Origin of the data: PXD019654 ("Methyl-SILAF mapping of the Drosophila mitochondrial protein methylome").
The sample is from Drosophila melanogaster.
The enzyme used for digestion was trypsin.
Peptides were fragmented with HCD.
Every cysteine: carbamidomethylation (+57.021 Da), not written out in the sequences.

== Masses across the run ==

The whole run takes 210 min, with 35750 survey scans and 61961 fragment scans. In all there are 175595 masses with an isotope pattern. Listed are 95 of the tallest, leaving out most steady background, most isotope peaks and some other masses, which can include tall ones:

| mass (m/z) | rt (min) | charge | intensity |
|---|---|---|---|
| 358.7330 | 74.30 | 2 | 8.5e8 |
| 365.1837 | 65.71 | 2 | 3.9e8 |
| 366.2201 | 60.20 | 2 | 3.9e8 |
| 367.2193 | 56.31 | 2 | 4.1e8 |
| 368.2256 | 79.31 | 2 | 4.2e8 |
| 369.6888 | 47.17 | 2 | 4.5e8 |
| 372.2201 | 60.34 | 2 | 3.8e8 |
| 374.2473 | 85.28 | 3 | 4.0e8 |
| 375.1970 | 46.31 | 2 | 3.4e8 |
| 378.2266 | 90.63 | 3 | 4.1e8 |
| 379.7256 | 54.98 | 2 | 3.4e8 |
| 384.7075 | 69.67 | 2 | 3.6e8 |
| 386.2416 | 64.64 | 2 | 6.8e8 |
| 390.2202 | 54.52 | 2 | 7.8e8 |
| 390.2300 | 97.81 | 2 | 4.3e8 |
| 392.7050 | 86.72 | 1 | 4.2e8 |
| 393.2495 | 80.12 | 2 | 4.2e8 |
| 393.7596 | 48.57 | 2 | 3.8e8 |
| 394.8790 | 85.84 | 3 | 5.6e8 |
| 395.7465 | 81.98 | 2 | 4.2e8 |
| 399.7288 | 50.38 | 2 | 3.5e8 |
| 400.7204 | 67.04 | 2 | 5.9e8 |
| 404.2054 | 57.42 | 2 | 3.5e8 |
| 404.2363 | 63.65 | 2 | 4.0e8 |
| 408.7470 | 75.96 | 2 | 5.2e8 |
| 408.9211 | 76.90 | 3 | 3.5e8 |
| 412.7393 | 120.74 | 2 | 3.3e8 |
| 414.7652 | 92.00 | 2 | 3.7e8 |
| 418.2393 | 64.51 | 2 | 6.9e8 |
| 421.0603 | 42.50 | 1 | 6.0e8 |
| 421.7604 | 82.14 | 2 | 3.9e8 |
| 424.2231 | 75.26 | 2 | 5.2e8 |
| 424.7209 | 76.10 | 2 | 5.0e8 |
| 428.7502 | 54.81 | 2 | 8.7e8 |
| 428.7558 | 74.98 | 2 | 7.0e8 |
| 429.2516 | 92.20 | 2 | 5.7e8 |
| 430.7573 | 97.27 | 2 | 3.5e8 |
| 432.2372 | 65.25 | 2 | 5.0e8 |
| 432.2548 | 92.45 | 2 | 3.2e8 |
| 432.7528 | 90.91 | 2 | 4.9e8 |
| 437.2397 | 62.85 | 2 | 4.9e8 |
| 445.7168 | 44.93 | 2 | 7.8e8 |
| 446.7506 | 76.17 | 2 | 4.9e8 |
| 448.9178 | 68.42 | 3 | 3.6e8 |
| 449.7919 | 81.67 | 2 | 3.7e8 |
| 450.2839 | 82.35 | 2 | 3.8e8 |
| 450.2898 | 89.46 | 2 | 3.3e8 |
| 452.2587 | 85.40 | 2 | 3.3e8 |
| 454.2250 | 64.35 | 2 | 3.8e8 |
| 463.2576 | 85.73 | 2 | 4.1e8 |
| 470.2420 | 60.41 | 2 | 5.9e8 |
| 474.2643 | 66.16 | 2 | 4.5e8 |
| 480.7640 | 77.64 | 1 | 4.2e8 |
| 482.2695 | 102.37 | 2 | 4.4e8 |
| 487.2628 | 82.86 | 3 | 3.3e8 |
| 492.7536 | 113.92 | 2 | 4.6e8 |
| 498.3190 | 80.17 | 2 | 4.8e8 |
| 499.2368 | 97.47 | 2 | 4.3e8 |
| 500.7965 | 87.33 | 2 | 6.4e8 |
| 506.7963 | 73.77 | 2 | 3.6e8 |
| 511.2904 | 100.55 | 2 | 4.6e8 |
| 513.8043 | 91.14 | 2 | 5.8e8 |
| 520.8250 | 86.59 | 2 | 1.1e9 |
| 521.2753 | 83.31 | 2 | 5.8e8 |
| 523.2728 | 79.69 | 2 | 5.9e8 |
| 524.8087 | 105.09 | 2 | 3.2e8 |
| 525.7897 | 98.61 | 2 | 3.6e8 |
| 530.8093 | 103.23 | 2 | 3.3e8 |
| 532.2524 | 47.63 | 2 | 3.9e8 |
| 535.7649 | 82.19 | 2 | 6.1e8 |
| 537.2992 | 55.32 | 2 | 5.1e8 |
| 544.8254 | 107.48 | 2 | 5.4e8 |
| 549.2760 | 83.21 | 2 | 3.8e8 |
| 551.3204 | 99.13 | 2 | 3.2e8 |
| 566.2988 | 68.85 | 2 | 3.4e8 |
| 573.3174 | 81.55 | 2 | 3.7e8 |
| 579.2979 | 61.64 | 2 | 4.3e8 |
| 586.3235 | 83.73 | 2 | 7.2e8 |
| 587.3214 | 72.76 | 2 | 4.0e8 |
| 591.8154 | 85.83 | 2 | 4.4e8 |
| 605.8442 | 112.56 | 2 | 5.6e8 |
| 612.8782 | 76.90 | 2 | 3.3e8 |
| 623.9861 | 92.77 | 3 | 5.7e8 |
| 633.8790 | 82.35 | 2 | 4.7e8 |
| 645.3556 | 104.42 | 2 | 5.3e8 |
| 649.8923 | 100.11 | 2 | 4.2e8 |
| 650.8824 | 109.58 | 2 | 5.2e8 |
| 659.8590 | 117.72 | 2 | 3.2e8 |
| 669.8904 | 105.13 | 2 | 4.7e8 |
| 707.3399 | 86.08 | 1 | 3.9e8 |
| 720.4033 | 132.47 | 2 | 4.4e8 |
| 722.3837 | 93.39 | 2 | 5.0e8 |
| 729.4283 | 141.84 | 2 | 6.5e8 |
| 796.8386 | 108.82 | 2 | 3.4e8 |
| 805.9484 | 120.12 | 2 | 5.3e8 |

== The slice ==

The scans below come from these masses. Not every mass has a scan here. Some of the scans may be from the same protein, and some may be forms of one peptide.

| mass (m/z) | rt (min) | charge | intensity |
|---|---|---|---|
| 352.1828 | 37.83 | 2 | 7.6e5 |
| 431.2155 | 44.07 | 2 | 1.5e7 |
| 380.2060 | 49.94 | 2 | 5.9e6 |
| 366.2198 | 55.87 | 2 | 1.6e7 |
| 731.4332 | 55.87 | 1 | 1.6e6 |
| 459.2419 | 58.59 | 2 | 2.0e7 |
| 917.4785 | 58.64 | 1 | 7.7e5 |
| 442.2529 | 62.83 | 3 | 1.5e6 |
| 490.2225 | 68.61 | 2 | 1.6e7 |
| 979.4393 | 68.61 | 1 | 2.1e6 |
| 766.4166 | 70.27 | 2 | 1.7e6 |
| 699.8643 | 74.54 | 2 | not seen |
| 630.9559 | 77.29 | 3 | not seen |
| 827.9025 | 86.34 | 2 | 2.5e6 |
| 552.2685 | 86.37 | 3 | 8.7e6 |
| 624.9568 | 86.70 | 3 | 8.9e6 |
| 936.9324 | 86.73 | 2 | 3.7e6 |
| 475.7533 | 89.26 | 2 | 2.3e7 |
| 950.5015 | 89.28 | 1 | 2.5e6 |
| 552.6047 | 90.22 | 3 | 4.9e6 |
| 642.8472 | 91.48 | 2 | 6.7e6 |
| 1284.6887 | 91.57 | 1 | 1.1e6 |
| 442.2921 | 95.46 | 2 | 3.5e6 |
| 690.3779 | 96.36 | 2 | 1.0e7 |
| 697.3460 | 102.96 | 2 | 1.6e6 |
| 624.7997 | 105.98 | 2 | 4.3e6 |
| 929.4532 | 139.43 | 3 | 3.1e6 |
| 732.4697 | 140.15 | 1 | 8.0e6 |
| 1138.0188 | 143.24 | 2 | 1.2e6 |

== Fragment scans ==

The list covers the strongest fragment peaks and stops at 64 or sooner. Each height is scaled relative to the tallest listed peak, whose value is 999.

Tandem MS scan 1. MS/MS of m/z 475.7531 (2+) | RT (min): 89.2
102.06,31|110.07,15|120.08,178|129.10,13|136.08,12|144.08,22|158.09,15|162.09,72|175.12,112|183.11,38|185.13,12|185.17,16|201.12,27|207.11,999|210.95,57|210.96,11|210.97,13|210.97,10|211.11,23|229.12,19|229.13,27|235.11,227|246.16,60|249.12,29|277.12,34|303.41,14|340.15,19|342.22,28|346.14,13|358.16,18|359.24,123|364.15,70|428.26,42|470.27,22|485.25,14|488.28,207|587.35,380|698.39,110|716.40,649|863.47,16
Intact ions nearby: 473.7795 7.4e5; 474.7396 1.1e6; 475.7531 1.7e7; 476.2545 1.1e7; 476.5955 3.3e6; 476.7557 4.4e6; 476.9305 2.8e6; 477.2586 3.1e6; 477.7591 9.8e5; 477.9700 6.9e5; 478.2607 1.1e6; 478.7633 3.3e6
Putative IDs: {"SFEVELAR": "99%"}
From: FI04487p (Kyat, Q8SXC2)
Fragment annotation:
m/z 102.06: imm E
m/z 120.08: imm F
m/z 158.09: y1-NH3
m/z 175.12: y1
m/z 185.13: internal-LA
m/z 201.12: internal-EV-CO
m/z 207.11: a2
m/z 211.11: internal-EV-H2O
m/z 229.12: internal-EV
m/z 229.13: y2-NH3
m/z 235.11: b2
m/z 246.16: y2
m/z 249.12: internal-FE-CO
m/z 277.12: internal-FE
m/z 340.15: internal-EVE-H2O
m/z 342.22: y3-NH3
m/z 346.14: b3-H2O
m/z 358.16: internal-EVE
m/z 359.24: y3
m/z 364.15: b3
m/z 470.27: y4-H2O
m/z 488.28: y4
m/z 587.35: y5
m/z 698.39: y6-H2O
m/z 716.40: y6
m/z 863.47: y7

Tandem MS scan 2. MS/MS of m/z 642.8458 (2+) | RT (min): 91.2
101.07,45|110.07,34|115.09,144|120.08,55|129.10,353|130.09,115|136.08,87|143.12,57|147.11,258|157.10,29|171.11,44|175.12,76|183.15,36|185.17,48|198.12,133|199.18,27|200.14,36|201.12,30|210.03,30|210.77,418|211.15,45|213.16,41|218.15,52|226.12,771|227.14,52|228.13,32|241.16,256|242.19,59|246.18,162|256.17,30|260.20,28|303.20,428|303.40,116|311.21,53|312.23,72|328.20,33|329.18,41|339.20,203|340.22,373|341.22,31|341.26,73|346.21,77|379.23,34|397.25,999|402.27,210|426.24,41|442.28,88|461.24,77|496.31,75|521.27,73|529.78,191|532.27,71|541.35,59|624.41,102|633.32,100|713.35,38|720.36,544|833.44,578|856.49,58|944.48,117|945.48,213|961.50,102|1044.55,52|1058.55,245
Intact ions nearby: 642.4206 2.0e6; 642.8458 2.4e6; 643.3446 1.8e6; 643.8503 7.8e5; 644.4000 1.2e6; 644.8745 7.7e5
Putative IDs: {"[Acetyl]-ALPQISTADQAK": "99%"}
From: Mitochondrial import inner membrane translocase subunit Tim10 (Tim10, Q9W2D6)
Fragment annotation:
m/z 101.07: imm Q
m/z 129.10: y1-H2O
m/z 130.09: y1-NH3
m/z 147.11: y1
m/z 200.14: y2-H2O
m/z 201.12: y2-NH3
m/z 218.15: y2
m/z 227.14: b2
m/z 328.20: y3-H2O
m/z 329.18: y3-NH3
m/z 339.20: internal-LPQ
m/z 346.21: y3
m/z 426.24: internal-PQIS
m/z 461.24: y4
m/z 521.27: y10-NH3++
m/z 529.78: y10++
m/z 532.27: y5
m/z 633.32: y6
m/z 720.36: y7
m/z 833.44: y8
m/z 944.48: y9-NH3
m/z 961.50: y9
m/z 1058.55: y10

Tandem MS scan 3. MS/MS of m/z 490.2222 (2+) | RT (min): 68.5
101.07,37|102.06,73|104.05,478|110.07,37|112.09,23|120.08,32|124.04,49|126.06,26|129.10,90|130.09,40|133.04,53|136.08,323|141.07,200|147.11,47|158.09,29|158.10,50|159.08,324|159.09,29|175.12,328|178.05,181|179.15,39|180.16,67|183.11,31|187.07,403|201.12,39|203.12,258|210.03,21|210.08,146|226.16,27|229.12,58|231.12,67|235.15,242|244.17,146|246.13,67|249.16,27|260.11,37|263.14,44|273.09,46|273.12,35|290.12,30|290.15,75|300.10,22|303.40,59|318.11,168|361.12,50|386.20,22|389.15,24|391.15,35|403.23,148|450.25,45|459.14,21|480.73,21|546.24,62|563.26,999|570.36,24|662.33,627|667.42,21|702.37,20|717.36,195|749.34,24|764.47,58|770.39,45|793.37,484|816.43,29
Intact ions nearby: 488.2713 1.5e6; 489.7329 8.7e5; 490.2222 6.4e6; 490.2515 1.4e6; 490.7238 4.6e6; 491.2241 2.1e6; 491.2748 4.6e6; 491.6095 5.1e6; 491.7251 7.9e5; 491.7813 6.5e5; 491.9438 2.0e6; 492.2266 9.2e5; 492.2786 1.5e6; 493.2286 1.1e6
Putative IDs: {"GEMVCIDR": "99%"}
From: Mitochondrial import inner membrane translocase subunit Tim10 (Tim10, Q9W2D6)
Fragment annotation:
m/z 102.06: imm E
m/z 104.05: imm M
m/z 112.09: imm R-NH3
m/z 133.04: imm C(cam)
m/z 158.09: y1-NH3
m/z 159.08: a2
m/z 175.12: y1
m/z 187.07: b2
m/z 201.12: internal-ID-CO
m/z 203.12: internal-MV-CO
m/z 229.12: internal-ID
m/z 231.12: internal-MV
m/z 260.11: internal-VC
m/z 273.12: y2-NH3
m/z 290.12: a3
m/z 290.15: y2
m/z 300.10: b3-H2O
m/z 318.11: b3
m/z 386.20: y3-NH3
m/z 389.15: internal-CID
m/z 391.15: internal-MVC
m/z 403.23: y3
m/z 546.24: y4-NH3
m/z 563.26: y4
m/z 662.33: y5
m/z 793.37: y6

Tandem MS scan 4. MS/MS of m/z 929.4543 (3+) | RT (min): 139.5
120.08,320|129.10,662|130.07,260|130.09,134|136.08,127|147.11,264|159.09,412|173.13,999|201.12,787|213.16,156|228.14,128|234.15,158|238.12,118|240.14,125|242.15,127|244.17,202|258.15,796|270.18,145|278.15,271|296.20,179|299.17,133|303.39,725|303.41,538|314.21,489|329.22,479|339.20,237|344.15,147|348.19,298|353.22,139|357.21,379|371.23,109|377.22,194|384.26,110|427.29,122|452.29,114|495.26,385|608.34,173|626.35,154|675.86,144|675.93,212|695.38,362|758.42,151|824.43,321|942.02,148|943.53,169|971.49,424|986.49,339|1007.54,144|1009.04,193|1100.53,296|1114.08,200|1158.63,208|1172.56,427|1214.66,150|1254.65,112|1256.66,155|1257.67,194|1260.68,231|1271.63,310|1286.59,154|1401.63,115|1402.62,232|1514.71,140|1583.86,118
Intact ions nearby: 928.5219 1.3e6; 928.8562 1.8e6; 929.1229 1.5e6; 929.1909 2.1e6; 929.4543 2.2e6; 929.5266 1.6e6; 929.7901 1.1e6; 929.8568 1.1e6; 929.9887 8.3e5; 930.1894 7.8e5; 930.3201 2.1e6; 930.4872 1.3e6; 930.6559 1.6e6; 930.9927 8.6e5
Putative IDs: {"KTEGPISSADWVLDDAEFESLFNSK isolated at M+1": "99%"}
From: FI04487p (Kyat, Q8SXC2)
Fragment annotation:
m/z 120.08: imm F
m/z 129.10: y1-H2O
m/z 130.09: y1-NH3
m/z 147.11: y1
m/z 159.09: imm W
m/z 234.15: y2
m/z 344.15: internal-LDD
m/z 348.19: y3
m/z 495.26: y4
m/z 608.34: y5
m/z 626.35: b6
m/z 695.38: y6
m/z 971.49: y8
m/z 986.49: b10
m/z 1100.53: y9
m/z 1172.56: b11
m/z 1271.63: b12
m/z 1286.59: y11
m/z 1401.63: y12
m/z 1402.62: y12 isotope
m/z 1514.71: y13

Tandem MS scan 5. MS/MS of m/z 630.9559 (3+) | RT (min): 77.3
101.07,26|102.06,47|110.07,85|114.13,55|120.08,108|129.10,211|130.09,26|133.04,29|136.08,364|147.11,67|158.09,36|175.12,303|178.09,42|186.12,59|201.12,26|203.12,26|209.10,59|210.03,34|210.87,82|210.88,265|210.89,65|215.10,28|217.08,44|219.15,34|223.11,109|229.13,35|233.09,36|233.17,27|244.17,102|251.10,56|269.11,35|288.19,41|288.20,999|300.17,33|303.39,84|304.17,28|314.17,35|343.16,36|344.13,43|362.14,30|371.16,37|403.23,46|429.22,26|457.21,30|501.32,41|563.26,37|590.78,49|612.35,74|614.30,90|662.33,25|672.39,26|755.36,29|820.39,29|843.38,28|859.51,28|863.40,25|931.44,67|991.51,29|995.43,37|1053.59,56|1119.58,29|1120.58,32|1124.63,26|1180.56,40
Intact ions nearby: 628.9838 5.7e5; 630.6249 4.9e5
Putative IDs: {"YSESELGKGEM[Oxidation]VCIDR isolated at M+2": "99%"}
From: Mitochondrial import inner membrane translocase subunit Tim10 (Tim10, Q9W2D6)
Fragment annotation:
m/z 102.06: imm E
m/z 133.04: imm C(cam)
m/z 136.08: imm Y
m/z 158.09: y1-NH3
m/z 175.12: y1
m/z 223.11: a2
m/z 233.09: b2-H2O
m/z 251.10: b2
m/z 362.14: b3-H2O
m/z 403.23: y3
m/z 563.26: y4
m/z 590.78: y10++
m/z 662.33: y5
m/z 755.36: y13++
m/z 863.40: y15++
m/z 931.44: y8-CH4SO
m/z 995.43: y8
m/z 1180.56: y10

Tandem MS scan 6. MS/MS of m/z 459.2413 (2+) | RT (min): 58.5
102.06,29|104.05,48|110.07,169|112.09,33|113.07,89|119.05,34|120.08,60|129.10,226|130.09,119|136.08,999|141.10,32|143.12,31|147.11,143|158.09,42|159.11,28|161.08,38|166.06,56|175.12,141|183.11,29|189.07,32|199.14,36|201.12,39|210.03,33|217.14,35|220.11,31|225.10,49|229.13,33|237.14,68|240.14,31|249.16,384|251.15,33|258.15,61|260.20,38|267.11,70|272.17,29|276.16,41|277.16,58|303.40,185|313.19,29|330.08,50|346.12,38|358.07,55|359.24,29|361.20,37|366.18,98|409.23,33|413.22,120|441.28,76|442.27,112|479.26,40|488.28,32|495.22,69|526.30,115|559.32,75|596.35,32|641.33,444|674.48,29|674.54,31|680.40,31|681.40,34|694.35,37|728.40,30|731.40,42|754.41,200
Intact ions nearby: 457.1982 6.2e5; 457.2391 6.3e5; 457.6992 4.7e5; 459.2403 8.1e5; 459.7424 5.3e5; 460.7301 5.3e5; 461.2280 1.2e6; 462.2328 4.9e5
Putative IDs: {"YLDIHEK": "99%"}
From: Mitochondrial import inner membrane translocase subunit Tim10 (Tim10, Q9W2D6)
Fragment annotation:
m/z 102.06: imm E
m/z 110.07: imm H
m/z 129.10: y1-H2O
m/z 130.09: y1-NH3
m/z 136.08: imm Y
m/z 147.11: y1
m/z 249.16: a2
m/z 251.15: internal-IH
m/z 258.15: y2-H2O
m/z 267.11: internal-HE
m/z 276.16: y2
m/z 277.16: b2
m/z 366.18: internal-DIH
m/z 413.22: y3
m/z 479.26: internal-LDIH
m/z 495.22: internal-DIHE
m/z 526.30: y4
m/z 641.33: y5
m/z 754.41: y6

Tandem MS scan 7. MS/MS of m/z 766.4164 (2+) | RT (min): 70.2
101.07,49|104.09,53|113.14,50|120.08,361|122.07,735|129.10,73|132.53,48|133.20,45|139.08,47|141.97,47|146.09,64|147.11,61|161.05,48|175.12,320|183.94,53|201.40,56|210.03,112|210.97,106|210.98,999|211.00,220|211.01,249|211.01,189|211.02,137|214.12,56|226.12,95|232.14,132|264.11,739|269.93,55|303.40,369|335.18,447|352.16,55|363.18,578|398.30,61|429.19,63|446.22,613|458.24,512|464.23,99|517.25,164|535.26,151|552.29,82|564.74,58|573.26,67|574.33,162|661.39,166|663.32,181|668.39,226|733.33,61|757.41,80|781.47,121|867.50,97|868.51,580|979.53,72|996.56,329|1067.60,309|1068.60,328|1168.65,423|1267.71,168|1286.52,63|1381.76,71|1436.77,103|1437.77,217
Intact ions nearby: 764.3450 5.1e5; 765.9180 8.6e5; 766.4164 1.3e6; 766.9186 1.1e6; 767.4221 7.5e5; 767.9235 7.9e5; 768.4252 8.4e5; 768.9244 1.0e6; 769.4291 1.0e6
Putative IDs: {"TRRADVTPGLTMGR isolated at M+1": "45%"}
From: Probable cytochrome P450 28a5 (Cyp28a5, Q9V419), if the peptide is right
Fragment annotation:
m/z 175.12: y1
m/z 232.14: y2
m/z 363.18: y3
m/z 446.22: y4-H2O
m/z 464.23: y4
m/z 757.41: parent-NH3++
m/z 1067.60: b10
m/z 1068.60: b10 isotope
m/z 1168.65: b11

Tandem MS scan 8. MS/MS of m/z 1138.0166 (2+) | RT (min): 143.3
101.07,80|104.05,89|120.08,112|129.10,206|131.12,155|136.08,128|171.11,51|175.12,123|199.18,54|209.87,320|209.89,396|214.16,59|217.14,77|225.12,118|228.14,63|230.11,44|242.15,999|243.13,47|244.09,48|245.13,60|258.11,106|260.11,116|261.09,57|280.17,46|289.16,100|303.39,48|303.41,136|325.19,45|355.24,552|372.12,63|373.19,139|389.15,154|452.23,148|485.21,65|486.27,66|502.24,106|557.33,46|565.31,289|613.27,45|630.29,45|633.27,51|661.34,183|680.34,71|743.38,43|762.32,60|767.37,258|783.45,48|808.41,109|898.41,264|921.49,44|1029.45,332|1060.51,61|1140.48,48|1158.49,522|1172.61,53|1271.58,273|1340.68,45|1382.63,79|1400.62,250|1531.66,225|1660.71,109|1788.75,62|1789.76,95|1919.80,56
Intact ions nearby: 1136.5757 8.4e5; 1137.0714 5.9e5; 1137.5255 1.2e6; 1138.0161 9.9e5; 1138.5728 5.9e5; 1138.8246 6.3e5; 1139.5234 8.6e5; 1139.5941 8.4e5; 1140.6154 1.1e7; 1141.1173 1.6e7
Putative IDs: {"LQLMQEMEIEMMSDLYNR isolated at M+1": "90%"}
From: Mitochondrial import inner membrane translocase subunit Tim10 (Tim10, Q9W2D6)
Fragment annotation:
m/z 101.07: imm Q
m/z 104.05: imm M
m/z 136.08: imm Y
m/z 175.12: y1
m/z 214.16: a2
m/z 217.14: internal-LM-CO
m/z 225.12: b2-NH3
m/z 230.11: internal-QE-CO
m/z 242.15: b2
m/z 243.13: internal-EI
m/z 245.13: internal-LM
m/z 258.11: internal-QE
m/z 260.11: internal-MQ
m/z 261.09: internal-EM
m/z 289.16: y2
m/z 355.24: b3
m/z 373.19: internal-QLM
m/z 389.15: internal-MQE
m/z 452.23: y3
m/z 486.27: b4
m/z 502.24: internal-LMQE
m/z 565.31: y4
m/z 680.34: y5
m/z 743.38: b6
m/z 767.37: y6
m/z 898.41: y7
m/z 1029.45: y8
m/z 1140.48: y9-H2O
m/z 1158.49: y9
m/z 1271.58: y10
m/z 1400.62: y11
m/z 1531.66: y12
m/z 1660.71: y13
m/z 1788.75: y14
m/z 1789.76: y14 isotope
m/z 1919.80: y15

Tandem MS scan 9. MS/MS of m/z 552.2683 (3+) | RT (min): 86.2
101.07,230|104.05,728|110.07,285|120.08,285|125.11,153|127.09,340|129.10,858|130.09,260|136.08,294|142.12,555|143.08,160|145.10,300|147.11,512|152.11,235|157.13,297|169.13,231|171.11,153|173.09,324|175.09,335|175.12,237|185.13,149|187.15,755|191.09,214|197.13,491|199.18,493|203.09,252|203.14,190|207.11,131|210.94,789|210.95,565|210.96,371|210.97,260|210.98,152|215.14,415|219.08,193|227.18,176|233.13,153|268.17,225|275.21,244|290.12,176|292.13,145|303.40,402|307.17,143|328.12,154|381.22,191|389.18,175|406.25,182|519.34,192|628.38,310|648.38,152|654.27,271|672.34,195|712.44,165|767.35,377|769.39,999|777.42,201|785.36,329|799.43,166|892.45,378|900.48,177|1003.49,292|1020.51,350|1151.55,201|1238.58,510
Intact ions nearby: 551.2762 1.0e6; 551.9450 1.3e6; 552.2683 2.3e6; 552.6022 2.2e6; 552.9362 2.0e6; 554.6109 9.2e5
Putative IDs: {"LTAMSMQDEELMKK": "99%"}
From: Mitochondrial import inner membrane translocase subunit Tim10 (Tim10, Q9W2D6)
Fragment annotation:
m/z 101.07: imm Q
m/z 104.05: imm M
m/z 129.10: y1-H2O
m/z 130.09: y1-NH3
m/z 147.11: y1
m/z 187.15: a2
m/z 197.13: b2-H2O
m/z 215.14: b2
m/z 268.17: b3-H2O
m/z 275.21: y2
m/z 290.12: internal-AMS
m/z 406.25: y3
m/z 519.34: y4
m/z 648.38: y5
m/z 777.42: y6
m/z 892.45: y7
m/z 1003.49: y8-NH3
m/z 1020.51: y8
m/z 1151.55: y9
m/z 1238.58: y10

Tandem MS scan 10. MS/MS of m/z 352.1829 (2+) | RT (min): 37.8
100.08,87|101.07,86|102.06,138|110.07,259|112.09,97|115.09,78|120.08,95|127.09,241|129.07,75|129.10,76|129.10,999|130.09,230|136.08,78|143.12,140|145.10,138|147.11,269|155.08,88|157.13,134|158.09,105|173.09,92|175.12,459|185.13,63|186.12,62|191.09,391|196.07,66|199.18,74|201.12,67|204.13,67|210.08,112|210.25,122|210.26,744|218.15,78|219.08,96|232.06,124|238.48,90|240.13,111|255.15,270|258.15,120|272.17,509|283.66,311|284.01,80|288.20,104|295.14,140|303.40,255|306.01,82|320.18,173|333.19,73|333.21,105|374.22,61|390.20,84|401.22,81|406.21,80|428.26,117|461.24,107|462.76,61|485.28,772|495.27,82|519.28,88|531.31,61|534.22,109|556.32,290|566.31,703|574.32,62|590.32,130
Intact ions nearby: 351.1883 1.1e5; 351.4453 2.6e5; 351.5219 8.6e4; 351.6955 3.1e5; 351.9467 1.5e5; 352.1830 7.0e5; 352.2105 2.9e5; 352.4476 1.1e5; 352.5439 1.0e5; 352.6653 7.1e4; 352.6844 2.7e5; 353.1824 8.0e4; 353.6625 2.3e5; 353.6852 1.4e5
Putative IDs: {"M[Oxidation]AGGVPR": "99%"}
From: FI04487p (Kyat, Q8SXC2)
Fragment annotation:
m/z 112.09: imm R-NH3
m/z 155.08: b2-CH4SO
m/z 158.09: y1-NH3
m/z 175.12: y1
m/z 191.09: a2
m/z 219.08: b2
m/z 255.15: y2-NH3
m/z 272.17: y2
m/z 320.18: parent-CH4SO++
m/z 428.26: y4
m/z 485.28: y5
m/z 556.32: y6

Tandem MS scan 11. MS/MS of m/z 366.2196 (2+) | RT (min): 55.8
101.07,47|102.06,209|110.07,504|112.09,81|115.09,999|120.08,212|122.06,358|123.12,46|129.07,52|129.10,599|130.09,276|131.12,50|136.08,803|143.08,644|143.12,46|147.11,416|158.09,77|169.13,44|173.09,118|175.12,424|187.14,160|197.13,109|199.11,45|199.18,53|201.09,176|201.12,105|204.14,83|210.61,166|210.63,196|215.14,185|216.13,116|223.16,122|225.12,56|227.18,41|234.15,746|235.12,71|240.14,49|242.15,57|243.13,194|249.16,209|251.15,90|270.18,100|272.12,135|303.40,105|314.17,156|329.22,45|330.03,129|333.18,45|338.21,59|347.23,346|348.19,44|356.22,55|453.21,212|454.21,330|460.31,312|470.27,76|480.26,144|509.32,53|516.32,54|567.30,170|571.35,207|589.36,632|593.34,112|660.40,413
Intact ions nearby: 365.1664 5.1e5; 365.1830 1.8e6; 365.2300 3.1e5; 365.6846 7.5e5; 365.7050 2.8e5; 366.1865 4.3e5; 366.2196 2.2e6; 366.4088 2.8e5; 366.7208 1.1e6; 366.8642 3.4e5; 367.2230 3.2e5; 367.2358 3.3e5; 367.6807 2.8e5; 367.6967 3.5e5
Putative IDs: {"AAELLSK": "99%"}
From: FI04487p (Kyat, Q8SXC2)
Fragment annotation:
m/z 102.06: imm E
m/z 115.09: a2
m/z 129.10: y1-H2O
m/z 130.09: y1-NH3
m/z 143.08: b2
m/z 147.11: y1
m/z 173.09: internal-AE-CO
m/z 199.18: internal-LL-CO
m/z 201.09: internal-AE
m/z 201.12: internal-LS
m/z 215.14: internal-EL-CO
m/z 216.13: y2-H2O
m/z 225.12: internal-EL-H2O
m/z 227.18: internal-LL
m/z 234.15: y2
m/z 243.13: internal-EL
m/z 272.12: b3
m/z 314.17: internal-AEL
m/z 329.22: y3-H2O
m/z 338.21: internal-ELL-H2O
m/z 347.23: y3
m/z 356.22: internal-ELL
m/z 460.31: y4
m/z 571.35: y5-H2O
m/z 589.36: y5
m/z 660.40: y6

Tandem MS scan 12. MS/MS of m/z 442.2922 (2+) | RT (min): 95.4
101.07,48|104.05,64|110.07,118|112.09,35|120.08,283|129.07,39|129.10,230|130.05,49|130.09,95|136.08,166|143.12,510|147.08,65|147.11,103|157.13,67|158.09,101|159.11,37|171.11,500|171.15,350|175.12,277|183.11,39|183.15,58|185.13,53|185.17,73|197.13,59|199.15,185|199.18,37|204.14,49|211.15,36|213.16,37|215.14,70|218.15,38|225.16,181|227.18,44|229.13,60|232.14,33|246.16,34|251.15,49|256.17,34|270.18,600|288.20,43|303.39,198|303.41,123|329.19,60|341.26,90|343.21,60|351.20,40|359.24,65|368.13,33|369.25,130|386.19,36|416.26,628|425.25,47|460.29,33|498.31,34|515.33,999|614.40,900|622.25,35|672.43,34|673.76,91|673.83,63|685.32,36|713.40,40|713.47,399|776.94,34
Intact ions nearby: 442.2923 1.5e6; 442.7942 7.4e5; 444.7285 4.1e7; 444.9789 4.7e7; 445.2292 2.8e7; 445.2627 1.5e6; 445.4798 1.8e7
Putative IDs: {"GLVVVGLAR": "99%"}
From: RH17287p (Dmel\CG9360, Q9VYU9)
Fragment annotation:
m/z 112.09: imm R-NH3
m/z 143.12: a2
m/z 157.13: internal-LA-CO
m/z 158.09: y1-NH3
m/z 171.11: b2
m/z 171.15: internal-VV-CO
m/z 175.12: y1
m/z 185.13: internal-LA
m/z 185.17: internal-LV-CO
m/z 199.15: internal-VV
m/z 213.16: internal-LV
m/z 229.13: y2-NH3
m/z 246.16: y2
m/z 256.17: internal-VVG
m/z 270.18: b3
m/z 341.26: a4
m/z 359.24: y3
m/z 369.25: b4
m/z 416.26: y4
m/z 498.31: y5-NH3
m/z 515.33: y5
m/z 614.40: y6
m/z 713.47: y7

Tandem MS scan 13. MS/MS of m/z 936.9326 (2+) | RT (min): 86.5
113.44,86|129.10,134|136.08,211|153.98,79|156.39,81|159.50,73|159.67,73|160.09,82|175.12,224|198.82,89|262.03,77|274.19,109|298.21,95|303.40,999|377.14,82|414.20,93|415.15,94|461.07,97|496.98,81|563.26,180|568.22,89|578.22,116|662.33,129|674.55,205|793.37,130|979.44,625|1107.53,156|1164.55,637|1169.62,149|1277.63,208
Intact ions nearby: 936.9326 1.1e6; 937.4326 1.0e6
Relative to scan 3, this peptide measures about 893.42 Da heavier. Recurring here: scan 3's y1, y4, y5 and y6.
Putative IDs: {"YSESELGKGEMVCIDR": "99%"}
From: Mitochondrial import inner membrane translocase subunit Tim10 (Tim10, Q9W2D6)
Fragment annotation:
m/z 136.08: imm Y
m/z 175.12: y1
m/z 563.26: y4
m/z 662.33: y5
m/z 793.37: y6
m/z 979.44: y8
m/z 1107.53: y9
m/z 1164.55: y10
m/z 1277.63: y11

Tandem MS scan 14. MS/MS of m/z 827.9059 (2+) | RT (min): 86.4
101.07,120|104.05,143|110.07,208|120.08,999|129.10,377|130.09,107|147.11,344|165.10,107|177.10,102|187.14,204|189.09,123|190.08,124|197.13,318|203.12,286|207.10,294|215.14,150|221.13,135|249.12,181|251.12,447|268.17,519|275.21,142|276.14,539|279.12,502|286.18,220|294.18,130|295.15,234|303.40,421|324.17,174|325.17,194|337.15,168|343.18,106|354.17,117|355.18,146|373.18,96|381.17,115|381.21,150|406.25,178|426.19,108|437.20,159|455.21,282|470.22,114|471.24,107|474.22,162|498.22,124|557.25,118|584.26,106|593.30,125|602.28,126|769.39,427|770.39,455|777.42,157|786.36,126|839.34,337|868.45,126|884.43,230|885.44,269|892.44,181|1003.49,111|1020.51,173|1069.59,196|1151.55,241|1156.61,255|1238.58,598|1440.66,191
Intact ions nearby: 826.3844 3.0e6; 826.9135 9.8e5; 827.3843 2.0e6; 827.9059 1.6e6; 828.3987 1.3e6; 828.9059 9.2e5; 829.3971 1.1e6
The same neutral mass as scan 9, in a different charge state and at about the same time. The peaks in common include that scan's y1, y2, y3, y6, y7, y8, y9 and y10.
Putative IDs: {"LTAMSMQDEELMKK": "90%"}
From: Mitochondrial import inner membrane translocase subunit Tim10 (Tim10, Q9W2D6)
Fragment annotation:
m/z 101.07: imm Q
m/z 104.05: imm M
m/z 129.10: y1-H2O
m/z 130.09: y1-NH3
m/z 147.11: y1
m/z 187.14: a2
m/z 197.13: b2-H2O
m/z 215.14: b2
m/z 268.17: b3-H2O
m/z 275.21: y2
m/z 286.18: b3
m/z 406.25: y3
m/z 777.42: y6
m/z 892.44: y7
m/z 1003.49: y8-NH3
m/z 1020.51: y8
m/z 1151.55: y9
m/z 1238.58: y10
m/z 1440.66: y12
Likely also present: MGTAHSSIVPYQSFK, charge 2, m/z 826.91; its peaks: y2 294.18, y3 381.21, b5 498.22, y6 769.39, b9 884.43

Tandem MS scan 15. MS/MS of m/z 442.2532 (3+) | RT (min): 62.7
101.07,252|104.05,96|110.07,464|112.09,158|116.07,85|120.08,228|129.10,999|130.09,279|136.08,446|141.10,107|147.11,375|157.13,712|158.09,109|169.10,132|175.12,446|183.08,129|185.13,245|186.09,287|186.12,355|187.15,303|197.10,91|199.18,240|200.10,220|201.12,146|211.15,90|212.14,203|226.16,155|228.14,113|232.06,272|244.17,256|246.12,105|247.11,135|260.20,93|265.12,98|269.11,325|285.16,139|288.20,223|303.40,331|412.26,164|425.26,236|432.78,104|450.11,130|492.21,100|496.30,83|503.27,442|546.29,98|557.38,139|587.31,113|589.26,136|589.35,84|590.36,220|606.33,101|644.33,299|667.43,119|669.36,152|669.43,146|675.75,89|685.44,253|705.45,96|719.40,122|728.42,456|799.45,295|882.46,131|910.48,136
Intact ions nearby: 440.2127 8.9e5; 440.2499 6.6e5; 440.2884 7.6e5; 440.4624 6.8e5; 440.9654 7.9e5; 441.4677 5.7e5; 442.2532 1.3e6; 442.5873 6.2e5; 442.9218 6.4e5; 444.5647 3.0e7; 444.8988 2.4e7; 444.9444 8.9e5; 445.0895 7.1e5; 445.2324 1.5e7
Putative IDs: {"LANVQAPKPCVK": "99%"}
From: GEO08278p1 (Gbp3, Q9VCT2)
Fragment annotation:
m/z 101.07: imm Q
m/z 129.10: y1-H2O
m/z 130.09: y1-NH3
m/z 147.11: y1
m/z 157.13: a2
m/z 185.13: b2
m/z 285.16: internal-ANV
m/z 503.27: y4
m/z 606.33: y11++
m/z 728.42: y6
m/z 799.45: y7
m/z 910.48: y8-NH3

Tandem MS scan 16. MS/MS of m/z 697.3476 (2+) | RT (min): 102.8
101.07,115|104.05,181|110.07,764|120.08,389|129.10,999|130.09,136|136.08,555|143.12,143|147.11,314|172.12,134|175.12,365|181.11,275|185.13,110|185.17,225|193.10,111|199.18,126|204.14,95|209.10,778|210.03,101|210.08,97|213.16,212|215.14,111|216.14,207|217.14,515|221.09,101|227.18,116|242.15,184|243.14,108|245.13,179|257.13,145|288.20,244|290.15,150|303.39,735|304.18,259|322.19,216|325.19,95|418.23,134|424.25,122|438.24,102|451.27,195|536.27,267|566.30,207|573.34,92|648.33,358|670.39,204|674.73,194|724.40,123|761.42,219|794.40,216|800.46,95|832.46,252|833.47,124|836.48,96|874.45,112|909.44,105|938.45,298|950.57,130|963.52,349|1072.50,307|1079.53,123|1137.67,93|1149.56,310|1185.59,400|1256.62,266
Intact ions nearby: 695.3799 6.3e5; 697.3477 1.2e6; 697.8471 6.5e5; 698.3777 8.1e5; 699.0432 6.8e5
Putative IDs: {"HAIYDLDDIYR": "99%"}
From: Probable cytochrome P450 28a5 (Cyp28a5, Q9V419)
Fragment annotation:
m/z 110.07: imm H
m/z 136.08: imm Y
m/z 175.12: y1
m/z 181.11: a2
m/z 209.10: b2
m/z 304.18: b3-H2O
m/z 322.19: b3
m/z 451.27: y3
m/z 566.30: y4
m/z 794.40: y6
m/z 909.44: y7
m/z 1072.50: y8
m/z 1185.59: y9
m/z 1256.62: y10

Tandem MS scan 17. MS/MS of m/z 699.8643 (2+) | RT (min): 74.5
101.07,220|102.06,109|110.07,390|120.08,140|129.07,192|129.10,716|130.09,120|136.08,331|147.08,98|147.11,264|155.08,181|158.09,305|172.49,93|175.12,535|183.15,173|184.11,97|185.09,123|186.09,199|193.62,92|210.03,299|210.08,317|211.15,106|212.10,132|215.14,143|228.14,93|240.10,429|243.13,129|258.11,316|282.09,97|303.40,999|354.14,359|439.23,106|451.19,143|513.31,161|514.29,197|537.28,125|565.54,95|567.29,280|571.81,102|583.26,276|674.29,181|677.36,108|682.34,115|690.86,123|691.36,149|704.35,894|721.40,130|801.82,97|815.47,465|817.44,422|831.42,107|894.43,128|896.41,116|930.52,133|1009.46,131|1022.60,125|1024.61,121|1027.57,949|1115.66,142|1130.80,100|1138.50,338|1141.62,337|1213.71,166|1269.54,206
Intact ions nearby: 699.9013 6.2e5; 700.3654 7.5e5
Putative IDs: {"EQNPLLHQYTR": "99%"}
From: FI04487p (Kyat, Q8SXC2)
Fragment annotation:
m/z 101.07: imm Q
m/z 102.06: a1
m/z 110.07: imm H
m/z 136.08: imm Y
m/z 158.09: y1-NH3
m/z 175.12: y1
m/z 183.15: internal-PL-CO
m/z 184.11: internal-NP-CO
m/z 211.15: internal-PL
m/z 212.10: internal-NP
m/z 240.10: b2-H2O
m/z 258.11: b2
m/z 354.14: b3-H2O
m/z 439.23: y3
m/z 451.19: b4-H2O
m/z 514.29: y8++
m/z 567.29: y4
m/z 677.36: b6-H2O
m/z 690.86: parent-H2O++
m/z 691.36: parent-NH3++
m/z 704.35: y5
m/z 817.44: y6
m/z 930.52: y7
m/z 1027.57: y8
m/z 1141.62: y9
Likely also present: KMEDVEESFQR, charge 2, m/z 699.33; its peaks: y4 537.28, y7 894.43, y9 1138.50, y10 1269.54

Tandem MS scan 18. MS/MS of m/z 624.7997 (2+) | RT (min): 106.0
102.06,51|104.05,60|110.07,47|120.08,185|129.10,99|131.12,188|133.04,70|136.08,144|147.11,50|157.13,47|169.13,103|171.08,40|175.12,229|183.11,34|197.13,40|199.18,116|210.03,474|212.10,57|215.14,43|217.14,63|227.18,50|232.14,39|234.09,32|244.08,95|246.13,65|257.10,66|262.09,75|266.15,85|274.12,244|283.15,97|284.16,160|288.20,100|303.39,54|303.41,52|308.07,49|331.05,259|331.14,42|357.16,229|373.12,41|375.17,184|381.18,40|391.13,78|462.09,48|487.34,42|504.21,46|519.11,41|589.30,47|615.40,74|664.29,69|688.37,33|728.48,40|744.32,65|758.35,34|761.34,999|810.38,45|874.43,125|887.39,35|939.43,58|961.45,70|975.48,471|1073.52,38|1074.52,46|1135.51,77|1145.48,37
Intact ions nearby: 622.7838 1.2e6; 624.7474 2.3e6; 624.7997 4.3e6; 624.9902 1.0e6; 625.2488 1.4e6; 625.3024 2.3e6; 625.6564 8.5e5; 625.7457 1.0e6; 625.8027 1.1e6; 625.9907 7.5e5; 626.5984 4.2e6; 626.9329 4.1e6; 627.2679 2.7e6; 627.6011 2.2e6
Putative IDs: {"ICTLPGMWDR": "99%"}
From: FI04487p (Kyat, Q8SXC2)
Fragment annotation:
m/z 104.05: imm M
m/z 133.04: imm C(cam)
m/z 175.12: y1
m/z 197.13: internal-TL-H2O
m/z 215.14: internal-TL
m/z 234.09: internal-CT-CO
m/z 244.08: internal-CT-H2O
m/z 246.13: a2
m/z 262.09: internal-CT
m/z 274.12: b2
m/z 357.16: b3-H2O
m/z 375.17: b3
m/z 381.18: y6++
m/z 664.29: y5
m/z 744.32: y6-NH3
m/z 761.34: y6
m/z 874.43: y7
m/z 975.48: y8
m/z 1135.51: y9

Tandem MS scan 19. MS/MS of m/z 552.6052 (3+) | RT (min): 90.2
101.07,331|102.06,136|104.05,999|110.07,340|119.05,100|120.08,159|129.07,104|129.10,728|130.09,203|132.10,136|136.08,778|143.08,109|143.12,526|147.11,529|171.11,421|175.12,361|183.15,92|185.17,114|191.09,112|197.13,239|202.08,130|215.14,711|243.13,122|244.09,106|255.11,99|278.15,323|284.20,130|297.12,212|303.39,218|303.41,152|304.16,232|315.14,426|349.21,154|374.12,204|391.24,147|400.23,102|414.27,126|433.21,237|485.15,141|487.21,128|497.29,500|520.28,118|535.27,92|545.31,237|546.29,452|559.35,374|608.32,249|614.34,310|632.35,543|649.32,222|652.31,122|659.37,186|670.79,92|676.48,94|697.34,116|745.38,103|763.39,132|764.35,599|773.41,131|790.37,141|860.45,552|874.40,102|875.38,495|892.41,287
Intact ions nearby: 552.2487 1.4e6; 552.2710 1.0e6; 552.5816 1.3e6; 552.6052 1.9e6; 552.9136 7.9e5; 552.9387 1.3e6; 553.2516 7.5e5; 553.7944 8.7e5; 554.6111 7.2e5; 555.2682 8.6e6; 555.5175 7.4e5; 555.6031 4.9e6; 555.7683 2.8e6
Putative IDs: {"KLTAMSMQDEELMK isolated at M+1": "99%"}
From: Mitochondrial import inner membrane translocase subunit Tim10 (Tim10, Q9W2D6)
Fragment annotation:
m/z 101.07: imm Q
m/z 102.06: imm E
m/z 104.05: imm M
m/z 129.10: y1-H2O
m/z 130.09: y1-NH3
m/z 147.11: y1
m/z 278.15: y2
m/z 374.12: internal-DEE
m/z 391.24: y3
m/z 414.27: b4
m/z 487.21: internal-DEEL
m/z 520.28: y4
m/z 545.31: b5
m/z 614.34: b6-H2O
m/z 632.35: b6
m/z 649.32: y5
m/z 745.38: b7-H2O
m/z 763.39: b7
m/z 764.35: y6
m/z 875.38: y7-NH3
m/z 892.41: y7

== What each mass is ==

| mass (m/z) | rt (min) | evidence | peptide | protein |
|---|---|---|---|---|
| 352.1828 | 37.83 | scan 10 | M[Oxidation]AGGVPR | Kyat |
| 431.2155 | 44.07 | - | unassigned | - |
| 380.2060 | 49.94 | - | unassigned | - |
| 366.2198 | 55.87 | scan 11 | AAELLSK | Kyat |
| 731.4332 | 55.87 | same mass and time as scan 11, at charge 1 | AAELLSK | Kyat |
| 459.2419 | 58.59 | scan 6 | YLDIHEK | Tim10 |
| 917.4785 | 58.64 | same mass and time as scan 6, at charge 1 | YLDIHEK | Tim10 |
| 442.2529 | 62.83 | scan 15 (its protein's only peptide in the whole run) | LANVQAPKPCVK | Gbp3 (rests on one peptide) |
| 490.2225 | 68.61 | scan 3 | GEMVCIDR | Tim10 |
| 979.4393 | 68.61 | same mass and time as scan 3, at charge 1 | GEMVCIDR | Tim10 |
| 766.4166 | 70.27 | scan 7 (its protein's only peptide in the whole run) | TRRADVTPGLTMGR isolated at M+1 (only a guess) | Cyp28a5, if the peptide is right (rests on one peptide) |
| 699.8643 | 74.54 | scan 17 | EQNPLLHQYTR | Kyat |
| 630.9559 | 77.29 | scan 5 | YSESELGKGEM[Oxidation]VCIDR isolated at M+2 | Tim10 |
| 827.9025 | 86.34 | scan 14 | LTAMSMQDEELMKK | Tim10 |
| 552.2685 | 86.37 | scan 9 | LTAMSMQDEELMKK | Tim10 |
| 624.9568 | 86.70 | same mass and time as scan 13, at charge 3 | YSESELGKGEMVCIDR | Tim10 |
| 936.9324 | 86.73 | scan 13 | YSESELGKGEMVCIDR | Tim10 |
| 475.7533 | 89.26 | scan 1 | SFEVELAR | Kyat |
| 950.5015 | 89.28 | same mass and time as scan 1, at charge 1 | SFEVELAR | Kyat |
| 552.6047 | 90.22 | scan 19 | KLTAMSMQDEELMK isolated at M+1 | Tim10 |
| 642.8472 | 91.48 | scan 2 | [Acetyl]-ALPQISTADQAK | Tim10 |
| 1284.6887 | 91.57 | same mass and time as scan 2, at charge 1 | [Acetyl]-ALPQISTADQAK | Tim10 |
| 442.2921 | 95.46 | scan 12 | GLVVVGLAR | RH17287p (Q9VYU9) |
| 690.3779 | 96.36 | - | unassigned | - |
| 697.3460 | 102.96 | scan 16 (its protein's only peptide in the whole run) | HAIYDLDDIYR | Cyp28a5 (rests on one peptide) |
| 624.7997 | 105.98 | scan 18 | ICTLPGMWDR | Kyat |
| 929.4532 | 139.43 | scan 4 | KTEGPISSADWVLDDAEFESLFNSK isolated at M+1 | Kyat |
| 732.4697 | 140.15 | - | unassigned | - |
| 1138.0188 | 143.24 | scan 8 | LQLMQEMEIEMMSDLYNR isolated at M+1 | Tim10 |

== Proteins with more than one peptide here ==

- Scans 1, 4, 10, 11, 17 and 18: 6 peptides of FI04487p (Kyat, Q8SXC2). These scans cover residues 89-99, 168-174, 182-206, 261-270, 323-330 and 442-448 of its 450 residues.
- Scans 2, 3, 5, 6, 8, 9, 13, 14 and 19: 7 peptides of Mitochondrial import inner membrane translocase subunit Tim10 (Tim10, Q9W2D6). These scans cover residues 2-31, 45-60, 65-71 and 75-89 of its 92 residues.